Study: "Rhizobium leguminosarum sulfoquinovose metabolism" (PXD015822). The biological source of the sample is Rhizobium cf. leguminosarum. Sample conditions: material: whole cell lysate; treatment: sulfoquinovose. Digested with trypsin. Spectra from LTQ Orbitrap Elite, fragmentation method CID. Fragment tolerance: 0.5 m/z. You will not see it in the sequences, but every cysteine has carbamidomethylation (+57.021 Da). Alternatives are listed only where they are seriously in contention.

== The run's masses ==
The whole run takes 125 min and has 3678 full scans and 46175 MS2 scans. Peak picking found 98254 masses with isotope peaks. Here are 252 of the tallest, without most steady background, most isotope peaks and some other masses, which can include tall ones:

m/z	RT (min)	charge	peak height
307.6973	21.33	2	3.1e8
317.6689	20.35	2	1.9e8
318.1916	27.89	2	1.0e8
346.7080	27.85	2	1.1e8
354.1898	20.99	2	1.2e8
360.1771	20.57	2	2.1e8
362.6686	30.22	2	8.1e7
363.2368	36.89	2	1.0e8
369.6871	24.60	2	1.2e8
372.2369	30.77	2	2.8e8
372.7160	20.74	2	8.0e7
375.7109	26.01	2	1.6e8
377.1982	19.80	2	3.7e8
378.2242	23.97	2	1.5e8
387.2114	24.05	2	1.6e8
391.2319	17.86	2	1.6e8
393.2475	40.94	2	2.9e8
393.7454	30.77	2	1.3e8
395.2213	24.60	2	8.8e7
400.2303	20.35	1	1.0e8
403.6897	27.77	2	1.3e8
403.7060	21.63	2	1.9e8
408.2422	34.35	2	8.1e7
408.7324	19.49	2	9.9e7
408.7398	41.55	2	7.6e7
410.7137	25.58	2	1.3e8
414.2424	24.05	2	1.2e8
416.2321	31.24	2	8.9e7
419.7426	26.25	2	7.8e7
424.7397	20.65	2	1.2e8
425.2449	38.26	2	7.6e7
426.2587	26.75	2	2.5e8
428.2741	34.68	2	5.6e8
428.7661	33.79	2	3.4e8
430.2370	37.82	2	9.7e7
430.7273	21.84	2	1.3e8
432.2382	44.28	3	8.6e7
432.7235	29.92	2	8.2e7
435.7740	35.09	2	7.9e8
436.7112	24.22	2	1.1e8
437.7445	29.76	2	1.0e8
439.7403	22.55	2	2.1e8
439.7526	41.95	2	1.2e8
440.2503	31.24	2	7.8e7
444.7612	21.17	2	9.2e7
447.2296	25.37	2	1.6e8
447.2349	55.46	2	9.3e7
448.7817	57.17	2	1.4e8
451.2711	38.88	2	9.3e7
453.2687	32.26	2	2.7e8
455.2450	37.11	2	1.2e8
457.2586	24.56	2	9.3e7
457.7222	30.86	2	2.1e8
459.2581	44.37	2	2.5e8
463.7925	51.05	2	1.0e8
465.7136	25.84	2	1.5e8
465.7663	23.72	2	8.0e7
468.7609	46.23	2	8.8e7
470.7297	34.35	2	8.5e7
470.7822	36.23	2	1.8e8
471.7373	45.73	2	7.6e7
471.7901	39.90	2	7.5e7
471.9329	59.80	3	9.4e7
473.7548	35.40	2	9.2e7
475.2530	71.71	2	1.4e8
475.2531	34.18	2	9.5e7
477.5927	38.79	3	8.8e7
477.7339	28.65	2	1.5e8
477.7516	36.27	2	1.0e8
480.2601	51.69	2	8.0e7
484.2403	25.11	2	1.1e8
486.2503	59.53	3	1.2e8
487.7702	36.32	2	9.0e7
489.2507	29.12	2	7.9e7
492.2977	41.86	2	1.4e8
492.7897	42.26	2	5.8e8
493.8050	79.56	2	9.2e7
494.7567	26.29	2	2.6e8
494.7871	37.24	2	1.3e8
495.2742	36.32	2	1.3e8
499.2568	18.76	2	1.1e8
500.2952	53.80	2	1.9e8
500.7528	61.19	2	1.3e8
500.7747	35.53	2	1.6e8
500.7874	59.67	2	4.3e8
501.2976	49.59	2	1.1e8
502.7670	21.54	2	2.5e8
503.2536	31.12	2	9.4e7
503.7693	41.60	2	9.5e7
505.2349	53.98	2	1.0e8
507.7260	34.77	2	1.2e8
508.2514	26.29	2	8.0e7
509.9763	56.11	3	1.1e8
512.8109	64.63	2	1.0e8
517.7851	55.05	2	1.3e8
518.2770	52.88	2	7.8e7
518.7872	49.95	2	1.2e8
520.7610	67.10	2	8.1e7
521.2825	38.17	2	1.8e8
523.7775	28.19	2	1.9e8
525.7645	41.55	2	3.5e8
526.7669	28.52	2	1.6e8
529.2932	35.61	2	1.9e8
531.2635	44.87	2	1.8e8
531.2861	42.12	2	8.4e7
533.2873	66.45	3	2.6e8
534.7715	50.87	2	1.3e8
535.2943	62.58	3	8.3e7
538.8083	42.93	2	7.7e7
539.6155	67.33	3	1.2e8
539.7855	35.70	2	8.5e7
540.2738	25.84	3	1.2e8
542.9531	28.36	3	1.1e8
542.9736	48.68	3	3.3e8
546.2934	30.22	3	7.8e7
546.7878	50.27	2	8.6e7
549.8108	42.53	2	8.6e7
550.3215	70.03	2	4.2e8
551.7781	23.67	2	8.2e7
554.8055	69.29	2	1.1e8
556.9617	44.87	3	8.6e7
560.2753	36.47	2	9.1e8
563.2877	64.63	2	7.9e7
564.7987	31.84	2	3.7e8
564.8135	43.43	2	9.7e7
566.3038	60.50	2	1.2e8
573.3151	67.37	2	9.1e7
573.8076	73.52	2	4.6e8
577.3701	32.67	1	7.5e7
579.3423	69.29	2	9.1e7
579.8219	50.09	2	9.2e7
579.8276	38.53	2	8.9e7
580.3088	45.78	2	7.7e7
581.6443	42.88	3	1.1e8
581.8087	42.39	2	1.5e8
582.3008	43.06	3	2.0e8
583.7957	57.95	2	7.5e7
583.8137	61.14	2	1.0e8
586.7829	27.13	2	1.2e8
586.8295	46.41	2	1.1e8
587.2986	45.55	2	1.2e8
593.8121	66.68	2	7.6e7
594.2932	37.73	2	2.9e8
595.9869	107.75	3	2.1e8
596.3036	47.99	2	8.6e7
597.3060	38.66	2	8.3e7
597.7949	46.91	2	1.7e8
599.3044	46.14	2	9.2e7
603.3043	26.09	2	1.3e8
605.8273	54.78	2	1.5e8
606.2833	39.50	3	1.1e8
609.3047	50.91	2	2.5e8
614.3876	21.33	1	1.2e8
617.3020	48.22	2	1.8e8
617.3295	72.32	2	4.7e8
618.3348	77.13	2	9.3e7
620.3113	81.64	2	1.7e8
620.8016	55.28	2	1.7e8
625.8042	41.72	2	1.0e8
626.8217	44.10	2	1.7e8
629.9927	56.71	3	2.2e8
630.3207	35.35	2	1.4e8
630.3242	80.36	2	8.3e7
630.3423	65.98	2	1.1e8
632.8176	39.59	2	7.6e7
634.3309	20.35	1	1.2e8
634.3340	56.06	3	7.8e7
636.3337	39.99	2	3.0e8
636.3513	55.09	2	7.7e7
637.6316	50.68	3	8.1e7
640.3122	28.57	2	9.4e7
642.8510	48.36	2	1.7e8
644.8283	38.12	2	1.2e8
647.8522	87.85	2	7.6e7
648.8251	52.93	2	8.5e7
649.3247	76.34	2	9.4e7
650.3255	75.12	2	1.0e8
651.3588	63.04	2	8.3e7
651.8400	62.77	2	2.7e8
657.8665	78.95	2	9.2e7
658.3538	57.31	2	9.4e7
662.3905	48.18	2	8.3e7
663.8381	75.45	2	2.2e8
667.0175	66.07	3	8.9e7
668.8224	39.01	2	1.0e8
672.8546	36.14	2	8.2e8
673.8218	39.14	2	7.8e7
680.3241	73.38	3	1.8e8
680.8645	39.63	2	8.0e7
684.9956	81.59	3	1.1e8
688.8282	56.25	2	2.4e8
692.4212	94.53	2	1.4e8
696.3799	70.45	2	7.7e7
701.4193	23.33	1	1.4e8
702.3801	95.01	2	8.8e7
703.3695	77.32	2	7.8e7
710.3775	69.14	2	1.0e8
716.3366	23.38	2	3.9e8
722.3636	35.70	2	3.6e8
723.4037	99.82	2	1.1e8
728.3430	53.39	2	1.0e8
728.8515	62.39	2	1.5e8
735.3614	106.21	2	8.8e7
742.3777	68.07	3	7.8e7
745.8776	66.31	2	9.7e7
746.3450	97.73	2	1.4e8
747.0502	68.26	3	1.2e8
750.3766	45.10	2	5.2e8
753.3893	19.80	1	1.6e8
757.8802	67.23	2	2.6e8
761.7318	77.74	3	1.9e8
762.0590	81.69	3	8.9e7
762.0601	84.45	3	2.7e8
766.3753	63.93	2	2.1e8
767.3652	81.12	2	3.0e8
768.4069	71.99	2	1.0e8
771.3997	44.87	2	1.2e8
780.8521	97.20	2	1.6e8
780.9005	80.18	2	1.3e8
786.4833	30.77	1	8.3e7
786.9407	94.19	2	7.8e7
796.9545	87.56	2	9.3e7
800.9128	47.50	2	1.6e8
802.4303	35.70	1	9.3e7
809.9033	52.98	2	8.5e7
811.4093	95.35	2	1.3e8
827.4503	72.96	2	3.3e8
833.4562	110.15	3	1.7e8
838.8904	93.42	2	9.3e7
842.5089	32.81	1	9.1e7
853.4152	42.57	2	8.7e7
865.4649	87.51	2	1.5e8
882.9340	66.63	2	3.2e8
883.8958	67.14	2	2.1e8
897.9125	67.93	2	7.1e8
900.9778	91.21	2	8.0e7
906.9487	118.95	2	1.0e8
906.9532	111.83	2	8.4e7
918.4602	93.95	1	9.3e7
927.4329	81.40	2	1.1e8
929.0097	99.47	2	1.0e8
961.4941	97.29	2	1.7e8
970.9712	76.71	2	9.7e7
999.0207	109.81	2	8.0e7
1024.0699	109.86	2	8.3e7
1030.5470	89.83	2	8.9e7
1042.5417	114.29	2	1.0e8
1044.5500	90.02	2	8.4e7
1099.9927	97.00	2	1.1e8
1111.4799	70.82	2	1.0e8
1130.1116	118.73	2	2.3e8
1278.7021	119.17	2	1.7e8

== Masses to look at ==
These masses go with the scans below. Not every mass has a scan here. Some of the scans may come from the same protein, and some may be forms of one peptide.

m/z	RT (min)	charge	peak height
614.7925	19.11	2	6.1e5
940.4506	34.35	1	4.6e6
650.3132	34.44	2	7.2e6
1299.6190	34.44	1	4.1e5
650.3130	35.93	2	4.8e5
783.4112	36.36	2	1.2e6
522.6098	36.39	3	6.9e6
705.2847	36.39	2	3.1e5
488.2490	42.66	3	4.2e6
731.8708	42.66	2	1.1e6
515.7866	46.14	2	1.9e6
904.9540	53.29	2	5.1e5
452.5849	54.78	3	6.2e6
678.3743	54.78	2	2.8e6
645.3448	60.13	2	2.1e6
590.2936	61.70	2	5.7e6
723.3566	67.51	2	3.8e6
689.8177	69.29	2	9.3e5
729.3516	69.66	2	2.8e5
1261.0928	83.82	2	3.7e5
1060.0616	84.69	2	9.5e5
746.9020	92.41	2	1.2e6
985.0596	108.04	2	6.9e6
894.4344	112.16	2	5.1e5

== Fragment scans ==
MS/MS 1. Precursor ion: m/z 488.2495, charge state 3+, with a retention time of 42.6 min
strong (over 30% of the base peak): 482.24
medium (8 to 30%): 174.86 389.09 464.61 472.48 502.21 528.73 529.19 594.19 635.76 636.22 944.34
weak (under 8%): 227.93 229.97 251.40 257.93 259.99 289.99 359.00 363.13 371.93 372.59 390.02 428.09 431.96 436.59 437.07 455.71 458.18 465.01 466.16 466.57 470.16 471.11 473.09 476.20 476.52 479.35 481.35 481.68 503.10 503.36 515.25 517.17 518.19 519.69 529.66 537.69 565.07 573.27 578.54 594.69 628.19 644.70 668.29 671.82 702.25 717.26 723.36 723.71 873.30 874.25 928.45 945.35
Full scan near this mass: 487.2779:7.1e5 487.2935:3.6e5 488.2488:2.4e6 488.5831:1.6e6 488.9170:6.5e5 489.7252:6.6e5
Assignments: y1+ = 174.86, y2+ = 289.99, y3+ = 389.09, y4+ = 502.21, y5+ = 573.27, y6+ = 702.25, y8+ = 928.45, y8++ = 464.61, y10++ = 594.19, b9++ = 537.69, b11++ = 644.70, b4-H2O+ = 517.17, b8-NH3+ = 944.34, b11-H2O++ = 635.76, b8-H2O++ or b8-NH3++ = 472.48, y9++ or b9-H2O++ = 528.73, precursor-H2O+++ = 482.24, y4+ M+1 = 503.10, b8-NH3+ M+1 = 945.35
Peptide: QFMKPEEALVDR (99%)
Protein: Catalase-peroxidase (katG, A0A7Y2R565, Rhizobium laguerreae)

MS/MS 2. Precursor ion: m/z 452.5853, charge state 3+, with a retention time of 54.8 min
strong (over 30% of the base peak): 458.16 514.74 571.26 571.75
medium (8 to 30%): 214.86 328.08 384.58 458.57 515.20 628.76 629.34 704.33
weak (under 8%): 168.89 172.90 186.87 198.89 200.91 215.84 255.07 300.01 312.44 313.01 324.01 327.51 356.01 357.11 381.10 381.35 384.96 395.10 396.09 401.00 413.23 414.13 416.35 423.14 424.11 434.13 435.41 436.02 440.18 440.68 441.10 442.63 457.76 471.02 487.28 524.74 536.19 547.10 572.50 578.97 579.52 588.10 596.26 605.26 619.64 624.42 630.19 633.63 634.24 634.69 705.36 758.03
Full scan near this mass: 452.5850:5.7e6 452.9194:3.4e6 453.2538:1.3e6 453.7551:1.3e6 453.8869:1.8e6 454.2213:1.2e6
Assignments: y4+ = 487.28, y5+ = 624.42, y6++ = 356.01, y7++ = 384.58, y8++ = 458.16, y9++ = 514.74, y10++ = 571.26, y11++ = 628.76, b2+ = 214.86, b3+ = 328.08, b4+ = 441.10, b4-H2O+ = 423.14, a7+ = 704.33
Peptide: VDLIFGSHAQLR (99%)
Protein: Catalase-peroxidase (katG, A0A7Y2R565, Rhizobium laguerreae)

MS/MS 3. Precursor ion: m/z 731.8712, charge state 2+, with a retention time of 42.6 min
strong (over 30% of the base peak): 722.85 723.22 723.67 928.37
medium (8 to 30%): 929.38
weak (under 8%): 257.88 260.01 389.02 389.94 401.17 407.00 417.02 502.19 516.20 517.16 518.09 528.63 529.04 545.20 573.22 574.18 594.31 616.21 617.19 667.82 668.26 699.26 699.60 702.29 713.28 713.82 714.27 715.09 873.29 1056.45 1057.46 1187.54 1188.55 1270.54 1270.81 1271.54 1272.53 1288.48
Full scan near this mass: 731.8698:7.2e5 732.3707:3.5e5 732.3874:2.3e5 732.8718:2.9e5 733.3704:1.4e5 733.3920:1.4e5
The same neutral mass as scan 1, at another charge and at about the same time. Shared peaks include that scan's y4+, y5+, y6+, y8+ and y10++.
Assignments: y4+ = 502.19, y5+ = 573.22, y6+ = 702.29, y8+ = 928.37, y10+ = 1187.54, y10++ = 594.31, b3+ = 407.00, b11+ = 1288.48, b4-H2O+ = 517.16, b7-NH3+ = 873.29, b11-H2O+ = 1270.54, b11-NH3+ = 1271.54, precursor-H2O++ = 723.22, y8+ M+1 = 929.38, y10+ M+1 = 1188.55, b11-NH3+ M+1 = 1272.53
Peptide: QFMKPEEALVDR (99%)
Protein: Catalase-peroxidase (katG, A0A7Y2R565, Rhizobium laguerreae)

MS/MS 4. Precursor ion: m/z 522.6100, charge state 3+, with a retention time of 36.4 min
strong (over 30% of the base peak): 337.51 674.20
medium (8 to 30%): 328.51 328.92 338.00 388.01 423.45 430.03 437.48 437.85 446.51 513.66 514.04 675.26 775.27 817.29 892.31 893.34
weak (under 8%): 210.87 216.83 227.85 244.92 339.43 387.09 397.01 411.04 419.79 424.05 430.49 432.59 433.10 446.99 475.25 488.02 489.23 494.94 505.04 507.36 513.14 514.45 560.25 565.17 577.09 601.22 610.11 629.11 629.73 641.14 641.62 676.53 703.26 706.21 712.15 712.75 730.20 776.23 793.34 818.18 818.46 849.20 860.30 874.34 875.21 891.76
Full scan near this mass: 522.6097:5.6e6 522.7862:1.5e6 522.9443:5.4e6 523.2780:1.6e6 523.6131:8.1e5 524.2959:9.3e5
Assignments: y3+ = 328.92, y4+ = 430.03, y5+ = 577.09, y6+ = 674.20, y6++ = 337.51, y8+ = 860.30, y13++ = 641.14, b9+ = 706.21, b10+ = 793.34, b11+ = 892.31, b11++ = 446.51, b10-H2O+ = 775.27, b10-H2O++ = 388.01, b11-H2O++ = 437.48, y6+ M+1 = 675.26, b10-H2O+ M+1 = 776.23, b11+ M+1 = 893.34
Peptide: AAAAGGHAVSVPFTPGR (99%)
Protein: Catalase-peroxidase (katG, A0A7Y2R565, Rhizobium laguerreae)

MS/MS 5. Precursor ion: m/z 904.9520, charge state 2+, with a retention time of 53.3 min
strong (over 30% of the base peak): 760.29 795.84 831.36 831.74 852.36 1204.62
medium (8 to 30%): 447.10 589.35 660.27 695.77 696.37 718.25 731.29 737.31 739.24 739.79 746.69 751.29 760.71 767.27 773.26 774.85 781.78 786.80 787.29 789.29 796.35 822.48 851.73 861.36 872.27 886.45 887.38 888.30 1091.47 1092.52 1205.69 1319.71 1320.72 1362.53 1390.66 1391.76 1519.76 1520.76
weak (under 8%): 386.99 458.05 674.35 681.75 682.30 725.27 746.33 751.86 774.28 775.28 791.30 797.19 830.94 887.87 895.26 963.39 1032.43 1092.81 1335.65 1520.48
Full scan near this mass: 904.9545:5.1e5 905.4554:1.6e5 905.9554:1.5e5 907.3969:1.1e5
Assignments: y7+ = 718.25, b9+ = 963.39, b10+ = 1091.47, b11+ = 1204.62, b12+ = 1319.71, b12++ = 660.27, b13+ = 1390.66, b14+ = 1519.76, b14++ = 760.29, b15++ = 795.84, b16++ = 831.36, b10+ M+1 = 1092.52, b11+ M+1 = 1205.69, b12+ M+1 = 1320.72, b13+ M+1 = 1391.76
Peptide: LVQAIAHTEQLDAEAAE (99%)
Protein: Helix-turn-helix transcriptional regulator (HLI17_00825, A0A7Y2R008, Rhizobium laguerreae)

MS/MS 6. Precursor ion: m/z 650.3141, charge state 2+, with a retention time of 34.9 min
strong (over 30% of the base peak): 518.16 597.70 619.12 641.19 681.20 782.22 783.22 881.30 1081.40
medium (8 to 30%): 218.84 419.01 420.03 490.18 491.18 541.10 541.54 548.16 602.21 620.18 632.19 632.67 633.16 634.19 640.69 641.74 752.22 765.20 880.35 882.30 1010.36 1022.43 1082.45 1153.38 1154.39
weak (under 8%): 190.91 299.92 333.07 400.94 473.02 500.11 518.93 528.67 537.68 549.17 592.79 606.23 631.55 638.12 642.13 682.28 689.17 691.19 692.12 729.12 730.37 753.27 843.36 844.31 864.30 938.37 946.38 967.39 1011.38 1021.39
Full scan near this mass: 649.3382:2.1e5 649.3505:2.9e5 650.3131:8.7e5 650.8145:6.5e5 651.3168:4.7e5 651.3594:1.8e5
Assignments: y3+ = 333.07, y4+ = 420.03, y5+ = 548.16, y6+ = 619.12, y7+ = 782.22, y8+ = 881.30, y9+ = 1010.36, y10+ = 1081.40, y10++ = 541.10, b4+ = 419.01, b5+ = 518.16, b6+ = 681.20, b7+ = 752.22, b8+ = 880.35, b9+ = 967.39, b11+ = 1153.38, y6-NH3+ = 602.21, y7-NH3+ = 765.20, y8-NH3+ = 864.30, b4-H2O+ = 400.94, b5-H2O+ = 500.11, a2+ = 190.91, a5+ = 490.18, precursor-H2O++ = 641.19, y5+ M+1 = 549.17, y6+ M+1 = 620.18, b6+ M+1 = 682.28, b7+ M+1 = 753.27, y7+ M+1 = 783.22, y8+ M+1 = 882.30, y9+ M+1 = 1011.38, b11+ M+1 = 1154.39
Peptide: AFAEVYAQSDAK (99%)
Protein: Catalase-peroxidase (katG, A0A7Y2R565, Rhizobium laguerreae)

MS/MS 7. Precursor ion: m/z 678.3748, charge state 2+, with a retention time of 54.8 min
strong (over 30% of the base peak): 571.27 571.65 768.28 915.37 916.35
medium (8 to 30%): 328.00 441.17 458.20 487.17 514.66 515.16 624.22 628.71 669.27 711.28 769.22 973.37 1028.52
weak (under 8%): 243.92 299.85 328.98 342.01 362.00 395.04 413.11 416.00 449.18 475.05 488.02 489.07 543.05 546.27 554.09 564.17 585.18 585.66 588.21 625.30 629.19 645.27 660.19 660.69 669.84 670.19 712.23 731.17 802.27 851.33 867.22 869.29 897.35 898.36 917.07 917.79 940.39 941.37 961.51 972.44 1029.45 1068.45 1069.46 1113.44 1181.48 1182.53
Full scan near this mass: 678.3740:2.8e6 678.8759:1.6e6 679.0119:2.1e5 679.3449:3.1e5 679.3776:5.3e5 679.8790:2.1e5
Same neutral mass as scan 2, in a different charge state and at about the same time. Recurring here: that scan's b3+, b4+, y4+, y5+, y8++, y9++, y10++ and y11++.
Assignments: y3+ = 416.00, y4+ = 487.17, y5+ = 624.22, y6+ = 711.28, y7+ = 768.28, y8+ = 915.37, y8++ = 458.20, y9+ = 1028.52, y9++ = 514.66, y10++ = 571.27, y11++ = 628.71, b3+ = 328.00, b4+ = 441.17, b5+ = 588.21, b6+ = 645.27, b8+ = 869.29, b9+ = 940.39, b10+ = 1068.45, b11+ = 1181.48, y8-H2O+ = 897.35, b8-H2O+ = 851.33, a4+ = 413.11, precursor-H2O++ = 669.27, y4+ M+1 = 488.02, y5+ M+1 = 625.30, y6+ M+1 = 712.23, y7+ M+1 = 769.22, y8+ M+1 = 916.35, y9+ M+1 = 1029.45, b10+ M+1 = 1069.46, b11+ M+1 = 1182.53
Peptide: VDLIFGSHAQLR (99%)
Protein: Catalase-peroxidase (katG, A0A7Y2R565, Rhizobium laguerreae)

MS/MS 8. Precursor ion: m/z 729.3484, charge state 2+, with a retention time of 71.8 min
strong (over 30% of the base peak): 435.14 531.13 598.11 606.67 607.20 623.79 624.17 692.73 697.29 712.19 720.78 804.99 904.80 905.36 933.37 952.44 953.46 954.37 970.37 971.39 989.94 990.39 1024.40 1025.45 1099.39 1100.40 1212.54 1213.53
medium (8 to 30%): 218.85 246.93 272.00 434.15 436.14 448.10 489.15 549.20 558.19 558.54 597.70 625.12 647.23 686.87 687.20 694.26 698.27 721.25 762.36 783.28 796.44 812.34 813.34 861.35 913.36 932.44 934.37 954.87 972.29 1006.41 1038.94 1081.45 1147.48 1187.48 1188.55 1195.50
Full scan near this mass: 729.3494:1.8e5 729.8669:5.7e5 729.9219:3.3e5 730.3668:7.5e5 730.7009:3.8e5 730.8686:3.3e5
Assignments: no assignments
Peptide: unidentified

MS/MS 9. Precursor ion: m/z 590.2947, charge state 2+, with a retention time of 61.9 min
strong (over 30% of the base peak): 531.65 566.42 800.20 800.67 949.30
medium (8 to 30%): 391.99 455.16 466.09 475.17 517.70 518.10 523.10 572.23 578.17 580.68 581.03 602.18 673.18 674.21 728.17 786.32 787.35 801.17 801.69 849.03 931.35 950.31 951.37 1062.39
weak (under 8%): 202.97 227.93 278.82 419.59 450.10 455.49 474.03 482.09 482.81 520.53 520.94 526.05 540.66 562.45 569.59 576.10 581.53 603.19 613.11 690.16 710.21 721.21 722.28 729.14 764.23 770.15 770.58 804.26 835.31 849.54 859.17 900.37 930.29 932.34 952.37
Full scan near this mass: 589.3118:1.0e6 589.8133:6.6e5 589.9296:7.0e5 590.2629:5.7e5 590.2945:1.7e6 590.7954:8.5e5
Assignments: y6+ = 764.23, y7+ = 835.31, y9++ = 540.66, b9+ = 1062.39, a2+ = 202.97, b9++ or y9-H2O++ = 531.65, b8-H2O+ or y8-H2O+ = 931.35, y8+ or b8+ = 949.30, precursor-H2O++ = 581.03
Peptide: VMNADRFDLV (35%); else VMNADRFDIV (35%)
Protein: Catalase-peroxidase (katG, A0A7Y2R565, Rhizobium laguerreae), if the peptide is right

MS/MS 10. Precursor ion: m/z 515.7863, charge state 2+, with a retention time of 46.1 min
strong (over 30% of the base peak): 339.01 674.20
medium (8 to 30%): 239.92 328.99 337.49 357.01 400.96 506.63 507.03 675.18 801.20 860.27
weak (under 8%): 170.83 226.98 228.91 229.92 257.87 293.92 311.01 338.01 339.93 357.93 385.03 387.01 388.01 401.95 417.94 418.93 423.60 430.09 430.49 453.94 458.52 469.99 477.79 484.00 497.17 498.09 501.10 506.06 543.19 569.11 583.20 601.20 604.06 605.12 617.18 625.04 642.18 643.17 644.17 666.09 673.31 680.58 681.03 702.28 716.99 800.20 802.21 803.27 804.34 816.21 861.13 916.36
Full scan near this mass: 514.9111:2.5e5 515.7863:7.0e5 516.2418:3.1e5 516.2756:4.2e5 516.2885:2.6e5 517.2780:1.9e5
Relative to scan 4, the neutral mass is about 535.25 Da lighter. Shared peaks include scan 4's y3+, y4+, y6+, y6++ and y8+. Moved by the same mass: that scan's b10+ to 257.87 (b3+ here), b11+ to 357.01 (b4+ here).
Assignments: y3+ = 328.99, y4+ = 430.09, y6+ = 674.20, y6++ = 337.49, y7++ = 387.01, y8+ = 860.27, b3+ = 257.87, b4+ = 357.01, b6+ = 601.20, b7+ = 702.28, y3-H2O+ = 311.01, b3-H2O+ = 239.92, b4-H2O+ = 339.01, precursor-H2O++ = 506.63, b4+ M+1 = 357.93, y6+ M+1 = 675.18, y8+ M+1 = 861.13
Peptide: AVSVPFTPGR (99%)
Protein: Catalase-peroxidase (katG, A0A7Y2R565, Rhizobium laguerreae)

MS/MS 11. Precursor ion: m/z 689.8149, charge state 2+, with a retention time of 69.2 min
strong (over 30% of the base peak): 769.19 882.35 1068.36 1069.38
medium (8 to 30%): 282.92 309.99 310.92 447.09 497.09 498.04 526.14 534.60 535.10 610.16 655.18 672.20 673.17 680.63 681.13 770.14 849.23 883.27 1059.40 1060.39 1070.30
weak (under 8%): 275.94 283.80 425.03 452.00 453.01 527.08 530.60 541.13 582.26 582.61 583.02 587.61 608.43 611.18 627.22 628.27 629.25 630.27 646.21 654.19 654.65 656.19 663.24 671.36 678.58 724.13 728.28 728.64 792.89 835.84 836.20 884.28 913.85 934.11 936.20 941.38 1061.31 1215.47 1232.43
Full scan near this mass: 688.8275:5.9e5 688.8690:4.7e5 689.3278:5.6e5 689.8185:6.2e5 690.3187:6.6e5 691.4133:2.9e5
Assignments: y2+ = 309.99, y3+ = 425.03, y4+ = 526.14, y5+ = 655.18, y6+ = 769.19, y7+ = 882.35, y8+ = 1068.36, y8++ = 535.10, b2+ = 310.92, b3+ = 497.09, b4+ = 610.16, b5+ = 724.13, b9+ = 1232.43, b6-NH3+ = 836.20, b7-H2O+ = 936.20, a2+ = 282.92, a4+ = 582.26, precursor-H2O++ = 680.63, b3+ M+1 = 498.04, y4+ M+1 = 527.08, b4+ M+1 = 611.18, y5+ M+1 = 656.19, y6+ M+1 = 770.14, y7+ M+1 = 883.27
Peptide: YFWINETDYK (90%)
Protein: NAD-dependent epimerase/dehydratase family protein (A4U53_03070, A0A179BR77, Rhizobium leguminosarum)

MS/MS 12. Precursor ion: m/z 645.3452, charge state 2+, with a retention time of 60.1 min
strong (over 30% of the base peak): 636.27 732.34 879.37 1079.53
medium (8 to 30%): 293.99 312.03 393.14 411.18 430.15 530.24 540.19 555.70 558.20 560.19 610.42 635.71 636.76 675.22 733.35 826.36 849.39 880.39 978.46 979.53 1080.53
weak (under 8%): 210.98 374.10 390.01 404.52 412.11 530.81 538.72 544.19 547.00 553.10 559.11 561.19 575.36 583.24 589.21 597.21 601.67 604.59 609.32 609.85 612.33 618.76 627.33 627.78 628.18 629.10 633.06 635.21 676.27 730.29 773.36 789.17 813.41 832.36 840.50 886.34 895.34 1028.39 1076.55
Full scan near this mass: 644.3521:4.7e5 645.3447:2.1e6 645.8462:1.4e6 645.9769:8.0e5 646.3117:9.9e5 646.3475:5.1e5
Assignments: y3+ = 390.01, y5+ = 560.19, y6+ = 675.22, y7+ = 732.34, y8+ = 879.37, y9+ = 978.46, y10+ = 1079.53, b2+ = 210.98, b3+ = 312.03, b4+ = 411.18, b5+ = 558.20, b7+ = 730.29, b10+ = 1028.39, b3-H2O+ = 293.99, b4-H2O+ = 393.14, a5+ = 530.24, b5-H2O+ or y10++ = 540.19, precursor-H2O++ = 636.27, b5+ M+1 = 559.11, y5+ M+1 = 561.19, y6+ M+1 = 676.27, y7+ M+1 = 733.35, y8+ M+1 = 880.39, y9+ M+1 = 979.53, y10+ M+1 = 1080.53
Peptide: PITVFGDGLQSR (99%)
Protein: NAD-dependent epimerase/dehydratase family protein (A4U53_03070, A0A179BR77, Rhizobium leguminosarum)

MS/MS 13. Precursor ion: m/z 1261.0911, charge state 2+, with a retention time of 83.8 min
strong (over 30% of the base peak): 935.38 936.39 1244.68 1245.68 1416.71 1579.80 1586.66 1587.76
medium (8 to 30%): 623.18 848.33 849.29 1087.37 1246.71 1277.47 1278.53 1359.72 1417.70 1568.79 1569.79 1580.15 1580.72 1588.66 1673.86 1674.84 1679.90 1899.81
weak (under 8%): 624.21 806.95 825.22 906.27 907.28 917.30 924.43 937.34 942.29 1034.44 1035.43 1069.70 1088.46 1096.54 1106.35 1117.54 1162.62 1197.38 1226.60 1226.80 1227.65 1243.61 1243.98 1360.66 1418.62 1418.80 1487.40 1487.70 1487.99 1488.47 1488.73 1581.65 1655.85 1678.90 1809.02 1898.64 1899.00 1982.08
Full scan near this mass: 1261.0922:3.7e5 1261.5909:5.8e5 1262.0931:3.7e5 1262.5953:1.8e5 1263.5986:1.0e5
Assignments: y5+ = 623.18, y7+ = 848.33, y8+ = 935.38, y9+ = 1034.44, y11+ = 1244.68, y12+ = 1359.72, y13+ = 1416.71, y14+ = 1579.80, y15+ = 1678.90, y18+ = 1982.08, b9+ = 942.29, b11+ = 1162.62, b12+ = 1277.47, b14+ = 1487.70, b15+ = 1586.66, b16+ = 1673.86, b18+ = 1899.00, y8-H2O+ = 917.30, y11-H2O+ = 1226.60, b8-H2O+ = 825.22, b9-H2O+ = 924.43, b10-H2O+ = 1087.37, b15-H2O+ = 1568.79, b16-H2O+ = 1655.85, y5+ M+1 = 624.21, y7+ M+1 = 849.29, y8+ M+1 = 936.39, b10-H2O+ M+1 = 1088.46, y11+ M+1 = 1245.68, b12+ M+1 = 1278.53, y12+ M+1 = 1360.66, y13+ M+1 = 1417.70, b15+ M+1 = 1587.76
Peptide: FGFTSSSEVYGDPLVSPQPESYK (99%)
Protein: NAD-dependent epimerase/dehydratase family protein (A4U53_03070, A0A179BR77, Rhizobium leguminosarum)

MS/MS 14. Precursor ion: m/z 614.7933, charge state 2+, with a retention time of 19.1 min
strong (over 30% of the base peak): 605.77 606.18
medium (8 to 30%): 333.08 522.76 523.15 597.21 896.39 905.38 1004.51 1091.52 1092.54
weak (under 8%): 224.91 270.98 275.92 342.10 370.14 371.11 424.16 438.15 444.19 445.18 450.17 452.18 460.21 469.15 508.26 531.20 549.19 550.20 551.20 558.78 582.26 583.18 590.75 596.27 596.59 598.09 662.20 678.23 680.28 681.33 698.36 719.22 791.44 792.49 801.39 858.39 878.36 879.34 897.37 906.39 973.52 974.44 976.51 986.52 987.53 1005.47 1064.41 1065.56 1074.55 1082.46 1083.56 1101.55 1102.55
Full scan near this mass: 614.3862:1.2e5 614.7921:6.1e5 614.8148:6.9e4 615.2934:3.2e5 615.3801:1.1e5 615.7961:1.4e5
Assignments: y3+ = 333.08, y5+ = 549.19, y6+ = 678.23, y7+ = 791.44, y8+ = 905.38, y9+ = 1004.51, y10+ = 1091.52, b5+ = 551.20, b6+ = 680.28, b8+ = 896.39, b10+ = 1082.46, y5-H2O+ = 531.20, y9-NH3+ = 987.53, b8-H2O+ = 878.36, b10-H2O+ = 1064.41, b10-NH3+ = 1065.56, precursor-H2O++ = 605.77, y5+ M+1 = 550.20, b6+ M+1 = 681.33, b8+ M+1 = 897.37, y8+ M+1 = 906.39, y9+ M+1 = 1005.47, b10+ M+1 = 1083.56, y10+ M+1 = 1092.54
Peptide: HSVNLETDGEK (99%)
Protein: Inner membrane-spanning protein YciB (yciB, A0A7Y2R2C3, Rhizobium laguerreae)

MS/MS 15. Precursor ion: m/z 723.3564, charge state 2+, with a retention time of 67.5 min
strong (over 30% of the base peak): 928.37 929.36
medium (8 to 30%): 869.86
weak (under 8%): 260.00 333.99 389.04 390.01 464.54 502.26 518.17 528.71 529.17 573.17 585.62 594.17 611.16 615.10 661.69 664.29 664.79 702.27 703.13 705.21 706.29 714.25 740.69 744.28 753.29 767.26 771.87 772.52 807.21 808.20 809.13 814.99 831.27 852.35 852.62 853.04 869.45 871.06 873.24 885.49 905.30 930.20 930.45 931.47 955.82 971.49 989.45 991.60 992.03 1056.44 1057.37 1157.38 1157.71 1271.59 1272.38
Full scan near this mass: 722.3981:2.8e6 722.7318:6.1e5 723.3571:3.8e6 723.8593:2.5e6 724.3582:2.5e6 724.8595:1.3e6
Relative to scan 1, the neutral mass is about 17.03 Da lighter. The peaks in common include that scan's y4+, y5+, y6+, y8+ and y10++.
Assignments: y4+ = 502.26, y5+ = 573.17, y6+ = 702.27, y7+ = 831.27, y8+ = 928.37, y9+ = 1056.44, y9++ = 528.71, y10++ = 594.17, b6+ = 744.28, b9+ = 1057.37, b11+ = 1271.59, precursor-H2O++ = 714.25, y6+ M+1 = 703.13, y8+ M+1 = 929.36
Peptide: (pyro)-QFMKPEEALVDR (99%)
Protein: Catalase-peroxidase (katG, A0A7Y2R565, Rhizobium laguerreae)

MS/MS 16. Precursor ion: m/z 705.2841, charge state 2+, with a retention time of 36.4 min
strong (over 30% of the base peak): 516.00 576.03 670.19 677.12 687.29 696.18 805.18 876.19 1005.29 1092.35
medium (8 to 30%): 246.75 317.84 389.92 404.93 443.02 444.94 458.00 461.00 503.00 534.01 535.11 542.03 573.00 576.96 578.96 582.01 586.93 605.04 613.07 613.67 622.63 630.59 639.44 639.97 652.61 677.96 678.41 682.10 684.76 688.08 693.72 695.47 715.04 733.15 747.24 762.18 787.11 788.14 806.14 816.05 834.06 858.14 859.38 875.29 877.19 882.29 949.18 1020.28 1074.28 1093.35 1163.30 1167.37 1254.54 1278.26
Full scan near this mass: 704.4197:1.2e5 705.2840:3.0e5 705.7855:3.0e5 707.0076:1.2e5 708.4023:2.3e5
Assignments: y3+ = 389.92, y4+ = 461.00, y5+ = 576.03, y6+ = 677.12, y7+ = 805.18, y8+ = 876.19, y9+ = 1005.29, y10+ = 1092.35, y11+ = 1163.30, y12+ = 1278.26, b3+ = 317.84, b4+ = 404.93, b5+ = 534.01, b6+ = 605.04, b7+ = 733.15, b8+ = 834.06, b9+ = 949.18, b10+ = 1020.28, y4-H2O+ = 443.02, y10-H2O+ = 1074.28, b5-H2O+ = 516.00, b7-H2O+ = 715.04, precursor-H2O++ = 696.18, y5+ M+1 = 576.96, y6+ M+1 = 677.96, y7+ M+1 = 806.14, y8+ M+1 = 877.19, y10+ M+1 = 1093.35
Peptide: MDASEAQTDAHSF (99%)
Protein: Catalase-peroxidase (katG, A0A7Y2R565, Rhizobium laguerreae)

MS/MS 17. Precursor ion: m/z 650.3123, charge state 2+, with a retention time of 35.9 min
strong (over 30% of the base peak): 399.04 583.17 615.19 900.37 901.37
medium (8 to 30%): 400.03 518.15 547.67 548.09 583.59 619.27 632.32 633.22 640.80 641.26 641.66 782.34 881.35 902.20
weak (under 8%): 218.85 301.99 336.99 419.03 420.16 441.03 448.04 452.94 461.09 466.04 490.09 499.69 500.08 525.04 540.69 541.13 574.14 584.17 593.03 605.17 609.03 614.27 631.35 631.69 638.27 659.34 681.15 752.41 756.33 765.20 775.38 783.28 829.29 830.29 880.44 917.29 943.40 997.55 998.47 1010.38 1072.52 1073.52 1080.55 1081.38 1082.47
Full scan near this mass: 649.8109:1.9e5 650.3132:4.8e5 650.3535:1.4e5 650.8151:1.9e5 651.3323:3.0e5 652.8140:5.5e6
The same precursor as scan 6. The peaks in common include that scan's y4+, y5+, y6+, y7+, y8+, y9+, y10+ and y10++.
Assignments: y4+ = 420.16, y5+ = 548.09, y6+ = 619.27, y7+ = 782.34, y8+ = 881.35, y9+ = 1010.38, y10+ = 1081.38, y10++ = 541.13, y11++ = 615.19, b4+ = 419.03, b5+ = 518.15, b6+ = 681.15, b7+ = 752.41, b8+ = 880.44, y7-NH3+ = 765.20, b5-H2O+ = 500.08, a5+ = 490.09, precursor-H2O++ = 641.26, y7+ M+1 = 783.28
Peptide: AFAEVYAQSDAK (99%)
Protein: Catalase-peroxidase (katG, A0A7Y2R565, Rhizobium laguerreae)

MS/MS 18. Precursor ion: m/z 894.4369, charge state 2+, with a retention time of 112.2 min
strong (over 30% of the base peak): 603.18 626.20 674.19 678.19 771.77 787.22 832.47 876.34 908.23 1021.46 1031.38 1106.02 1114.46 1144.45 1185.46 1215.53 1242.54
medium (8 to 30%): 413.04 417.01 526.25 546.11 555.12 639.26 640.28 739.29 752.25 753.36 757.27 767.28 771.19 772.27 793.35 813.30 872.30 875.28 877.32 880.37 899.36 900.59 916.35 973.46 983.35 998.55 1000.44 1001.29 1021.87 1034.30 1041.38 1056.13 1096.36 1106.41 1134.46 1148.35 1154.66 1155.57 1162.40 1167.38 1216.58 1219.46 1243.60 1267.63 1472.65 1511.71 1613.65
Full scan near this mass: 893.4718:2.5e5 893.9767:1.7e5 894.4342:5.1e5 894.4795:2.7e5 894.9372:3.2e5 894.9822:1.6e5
Assignments: y4+ = 546.11, y5+ = 603.18, y6+ = 674.19, y7+ = 787.22, y8+ = 916.35, y9+ = 1031.38, y10+ = 1144.45, y11+ = 1215.53, y13+ = 1472.65, b7+ = 757.27, b8+ = 872.30, b9+ = 1001.29, b10+ = 1114.46, b11+ = 1185.46, b12+ = 1242.54, b15+ = 1613.65, y8-NH3+ = 899.36, b5-H2O+ = 555.12, b6-H2O+ = 626.20, b7-H2O+ = 739.29, b9-H2O+ = 983.35, b10-H2O+ = 1096.36, b11-H2O+ = 1167.38, y3+ or a4+ = 417.01, y11+ M+1 = 1216.58, b12+ M+1 = 1243.60
Peptide: ESVEQALDEIAGELER (99%)
Protein: Cobyric acid synthase (cobQ, B5ZT17, Rhizobium leguminosarum)

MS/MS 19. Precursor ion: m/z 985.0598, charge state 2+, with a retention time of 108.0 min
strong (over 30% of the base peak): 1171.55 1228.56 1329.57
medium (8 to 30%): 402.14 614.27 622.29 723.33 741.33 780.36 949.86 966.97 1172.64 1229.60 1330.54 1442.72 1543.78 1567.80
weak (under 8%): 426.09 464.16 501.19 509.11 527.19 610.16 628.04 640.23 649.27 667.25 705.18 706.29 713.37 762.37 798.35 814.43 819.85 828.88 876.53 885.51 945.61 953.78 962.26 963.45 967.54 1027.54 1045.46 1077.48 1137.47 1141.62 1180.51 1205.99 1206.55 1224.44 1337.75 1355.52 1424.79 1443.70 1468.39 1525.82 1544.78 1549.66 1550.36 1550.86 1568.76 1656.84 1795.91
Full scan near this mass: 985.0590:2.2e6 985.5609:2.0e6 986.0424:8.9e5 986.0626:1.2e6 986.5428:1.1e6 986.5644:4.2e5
Assignments: y4+ = 402.14, y5+ = 501.19, y6+ = 614.27, y8+ = 814.43, y11+ = 1171.55, y12+ = 1228.56, y13+ = 1329.57, y14+ = 1442.72, y15+ = 1543.78, y16+ = 1656.84, y16++ = 828.88, y17++ = 885.51, y18++ = 949.86, b4+ = 426.09, b5+ = 527.19, b6+ = 640.23, b7+ = 741.33, b8+ = 798.35, b13+ = 1355.52, b15+ = 1567.80, y14-H2O+ = 1424.79, y15-H2O+ = 1525.82, b5-H2O+ = 509.11, b6-H2O+ = 622.29, b7-H2O+ = 723.33, b8-H2O+ = 780.36, b11-H2O+ = 1137.47, b13-H2O+ = 1337.75, y11+ M+1 = 1172.64, y12+ M+1 = 1229.60, y13+ M+1 = 1330.54, y14+ M+1 = 1443.70, y15+ M+1 = 1544.78, b15+ M+1 = 1568.76
Peptide: AQLLTLTGPEMTVLVGGLR (99%)
Protein: Catalase-peroxidase (katG, A0A7Y2R565, Rhizobium laguerreae)

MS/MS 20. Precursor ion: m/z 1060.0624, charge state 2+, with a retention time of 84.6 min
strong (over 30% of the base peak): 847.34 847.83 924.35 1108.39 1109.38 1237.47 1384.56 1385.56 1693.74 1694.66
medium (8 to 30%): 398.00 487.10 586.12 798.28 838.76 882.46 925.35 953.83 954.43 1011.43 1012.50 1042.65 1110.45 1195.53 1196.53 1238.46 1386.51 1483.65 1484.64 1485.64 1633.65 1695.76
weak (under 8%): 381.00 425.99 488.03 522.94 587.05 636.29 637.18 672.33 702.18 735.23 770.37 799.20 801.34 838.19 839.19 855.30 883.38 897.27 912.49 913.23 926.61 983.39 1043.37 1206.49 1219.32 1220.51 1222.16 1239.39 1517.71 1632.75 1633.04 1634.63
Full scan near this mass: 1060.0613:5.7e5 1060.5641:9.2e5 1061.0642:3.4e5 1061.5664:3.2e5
Assignments: y4+ = 487.10, y8+ = 924.35, y10+ = 1108.39, y11+ = 1237.47, y12+ = 1384.56, y13+ = 1483.65, y15+ = 1693.74, y15++ = 847.34, y18++ = 954.43, b7+ = 636.29, b8+ = 735.23, b9+ = 882.46, b12+ = 1195.53, b15+ = 1517.71, b16+ = 1632.75, b10+ or y9+ = 1011.43, y4+ M+1 = 488.03, b9+ M+1 = 883.38, y8+ M+1 = 925.35, y10+ M+1 = 1109.38, y11+ M+1 = 1238.46, y12+ M+1 = 1385.56, y13+ M+1 = 1484.64, y15+ M+1 = 1694.66
Peptide: LVGGVPIVFEPSPPQDPTNR (99%)
Protein: NAD-dependent epimerase/dehydratase family protein (A4U53_03070, A0A179BR77, Rhizobium leguminosarum)

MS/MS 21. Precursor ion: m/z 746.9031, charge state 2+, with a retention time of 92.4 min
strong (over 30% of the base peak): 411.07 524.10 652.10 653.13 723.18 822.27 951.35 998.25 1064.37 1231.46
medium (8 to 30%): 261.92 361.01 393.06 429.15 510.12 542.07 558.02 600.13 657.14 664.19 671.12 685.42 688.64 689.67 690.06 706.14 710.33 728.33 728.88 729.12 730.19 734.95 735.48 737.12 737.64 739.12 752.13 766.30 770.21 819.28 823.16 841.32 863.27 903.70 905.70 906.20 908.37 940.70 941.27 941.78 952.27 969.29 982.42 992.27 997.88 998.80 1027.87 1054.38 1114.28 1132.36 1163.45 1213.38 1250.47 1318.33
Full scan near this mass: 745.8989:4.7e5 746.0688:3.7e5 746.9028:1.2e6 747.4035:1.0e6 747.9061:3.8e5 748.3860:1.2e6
Assignments: y2+ = 261.92, y3+ = 361.01, y4+ = 524.10, y5+ = 652.10, y6+ = 723.18, y7+ = 822.27, y8+ = 951.35, y9+ = 1064.37, y10+ = 1163.45, y11+ = 1250.47, b4+ = 429.15, b5+ = 542.07, b6+ = 671.12, b7+ = 770.21, b8+ = 841.32, b9+ = 969.29, b10+ = 1132.36, b11+ = 1231.46, y6-NH3+ = 706.14, b4-H2O+ = 411.07, b7-H2O+ = 752.13, b11-H2O+ = 1213.38, precursor-H2O++ = 737.64, y7+ M+1 = 823.16
Peptide: EISVLEVAQYVSR (99%)
Protein: NAD-dependent epimerase/dehydratase family protein (A4U53_03070, A0A179BR77, Rhizobium leguminosarum)

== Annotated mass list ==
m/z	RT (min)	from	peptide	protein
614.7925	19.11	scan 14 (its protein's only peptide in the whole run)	HSVNLETDGEK	yciB (rests on one peptide)
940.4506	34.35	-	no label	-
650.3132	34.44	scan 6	AFAEVYAQSDAK	katG
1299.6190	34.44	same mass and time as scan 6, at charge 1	AFAEVYAQSDAK	katG
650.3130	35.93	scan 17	AFAEVYAQSDAK	katG
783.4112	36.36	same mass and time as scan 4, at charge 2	AAAAGGHAVSVPFTPGR	katG
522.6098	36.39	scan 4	AAAAGGHAVSVPFTPGR	katG
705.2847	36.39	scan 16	MDASEAQTDAHSF	katG
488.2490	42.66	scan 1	QFMKPEEALVDR	katG
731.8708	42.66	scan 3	QFMKPEEALVDR	katG
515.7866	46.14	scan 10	AVSVPFTPGR	katG
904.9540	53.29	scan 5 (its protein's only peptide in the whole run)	LVQAIAHTEQLDAEAAE	Helix-turn-helix transcriptional regulator (A0A7Y2R008) (rests on one peptide)
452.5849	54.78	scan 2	VDLIFGSHAQLR	katG
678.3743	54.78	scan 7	VDLIFGSHAQLR	katG
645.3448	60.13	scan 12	PITVFGDGLQSR	NAD-dependent epimerase/dehydratase family protein (A0A179BR77)
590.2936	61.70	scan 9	VMNADRFDLV (only a guess)	katG, if the peptide is right
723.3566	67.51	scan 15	(pyro)-QFMKPEEALVDR	katG
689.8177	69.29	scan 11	YFWINETDYK	NAD-dependent epimerase/dehydratase family protein (A0A179BR77)
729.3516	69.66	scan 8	no label	-
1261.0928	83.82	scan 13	FGFTSSSEVYGDPLVSPQPESYK	NAD-dependent epimerase/dehydratase family protein (A0A179BR77)
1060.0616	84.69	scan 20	LVGGVPIVFEPSPPQDPTNR	NAD-dependent epimerase/dehydratase family protein (A0A179BR77)
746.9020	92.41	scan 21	EISVLEVAQYVSR	NAD-dependent epimerase/dehydratase family protein (A0A179BR77)
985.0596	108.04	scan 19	AQLLTLTGPEMTVLVGGLR	katG
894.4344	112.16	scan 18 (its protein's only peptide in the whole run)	ESVEQALDEIAGELER	cobQ (rests on one peptide)

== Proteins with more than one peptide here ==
- Scans 1, 2, 3, 4, 6, 7, 10, 15, 16, 17 and 19: 7 peptides of Catalase-peroxidase (katG, A0A7Y2R565, Rhizobium laguerreae). These scans cover residues 542-571, 589-619 and 680-703 of its 726 residues. Scan 9 may belong here too.
- Scans 11, 12, 13, 20 and 21: 5 peptides of NAD-dependent epimerase/dehydratase family protein (A4U53_03070, A0A179BR77, Rhizobium leguminosarum). These scans cover residues 111-133, 200-211, 226-235 and 245-277 of its 318 residues.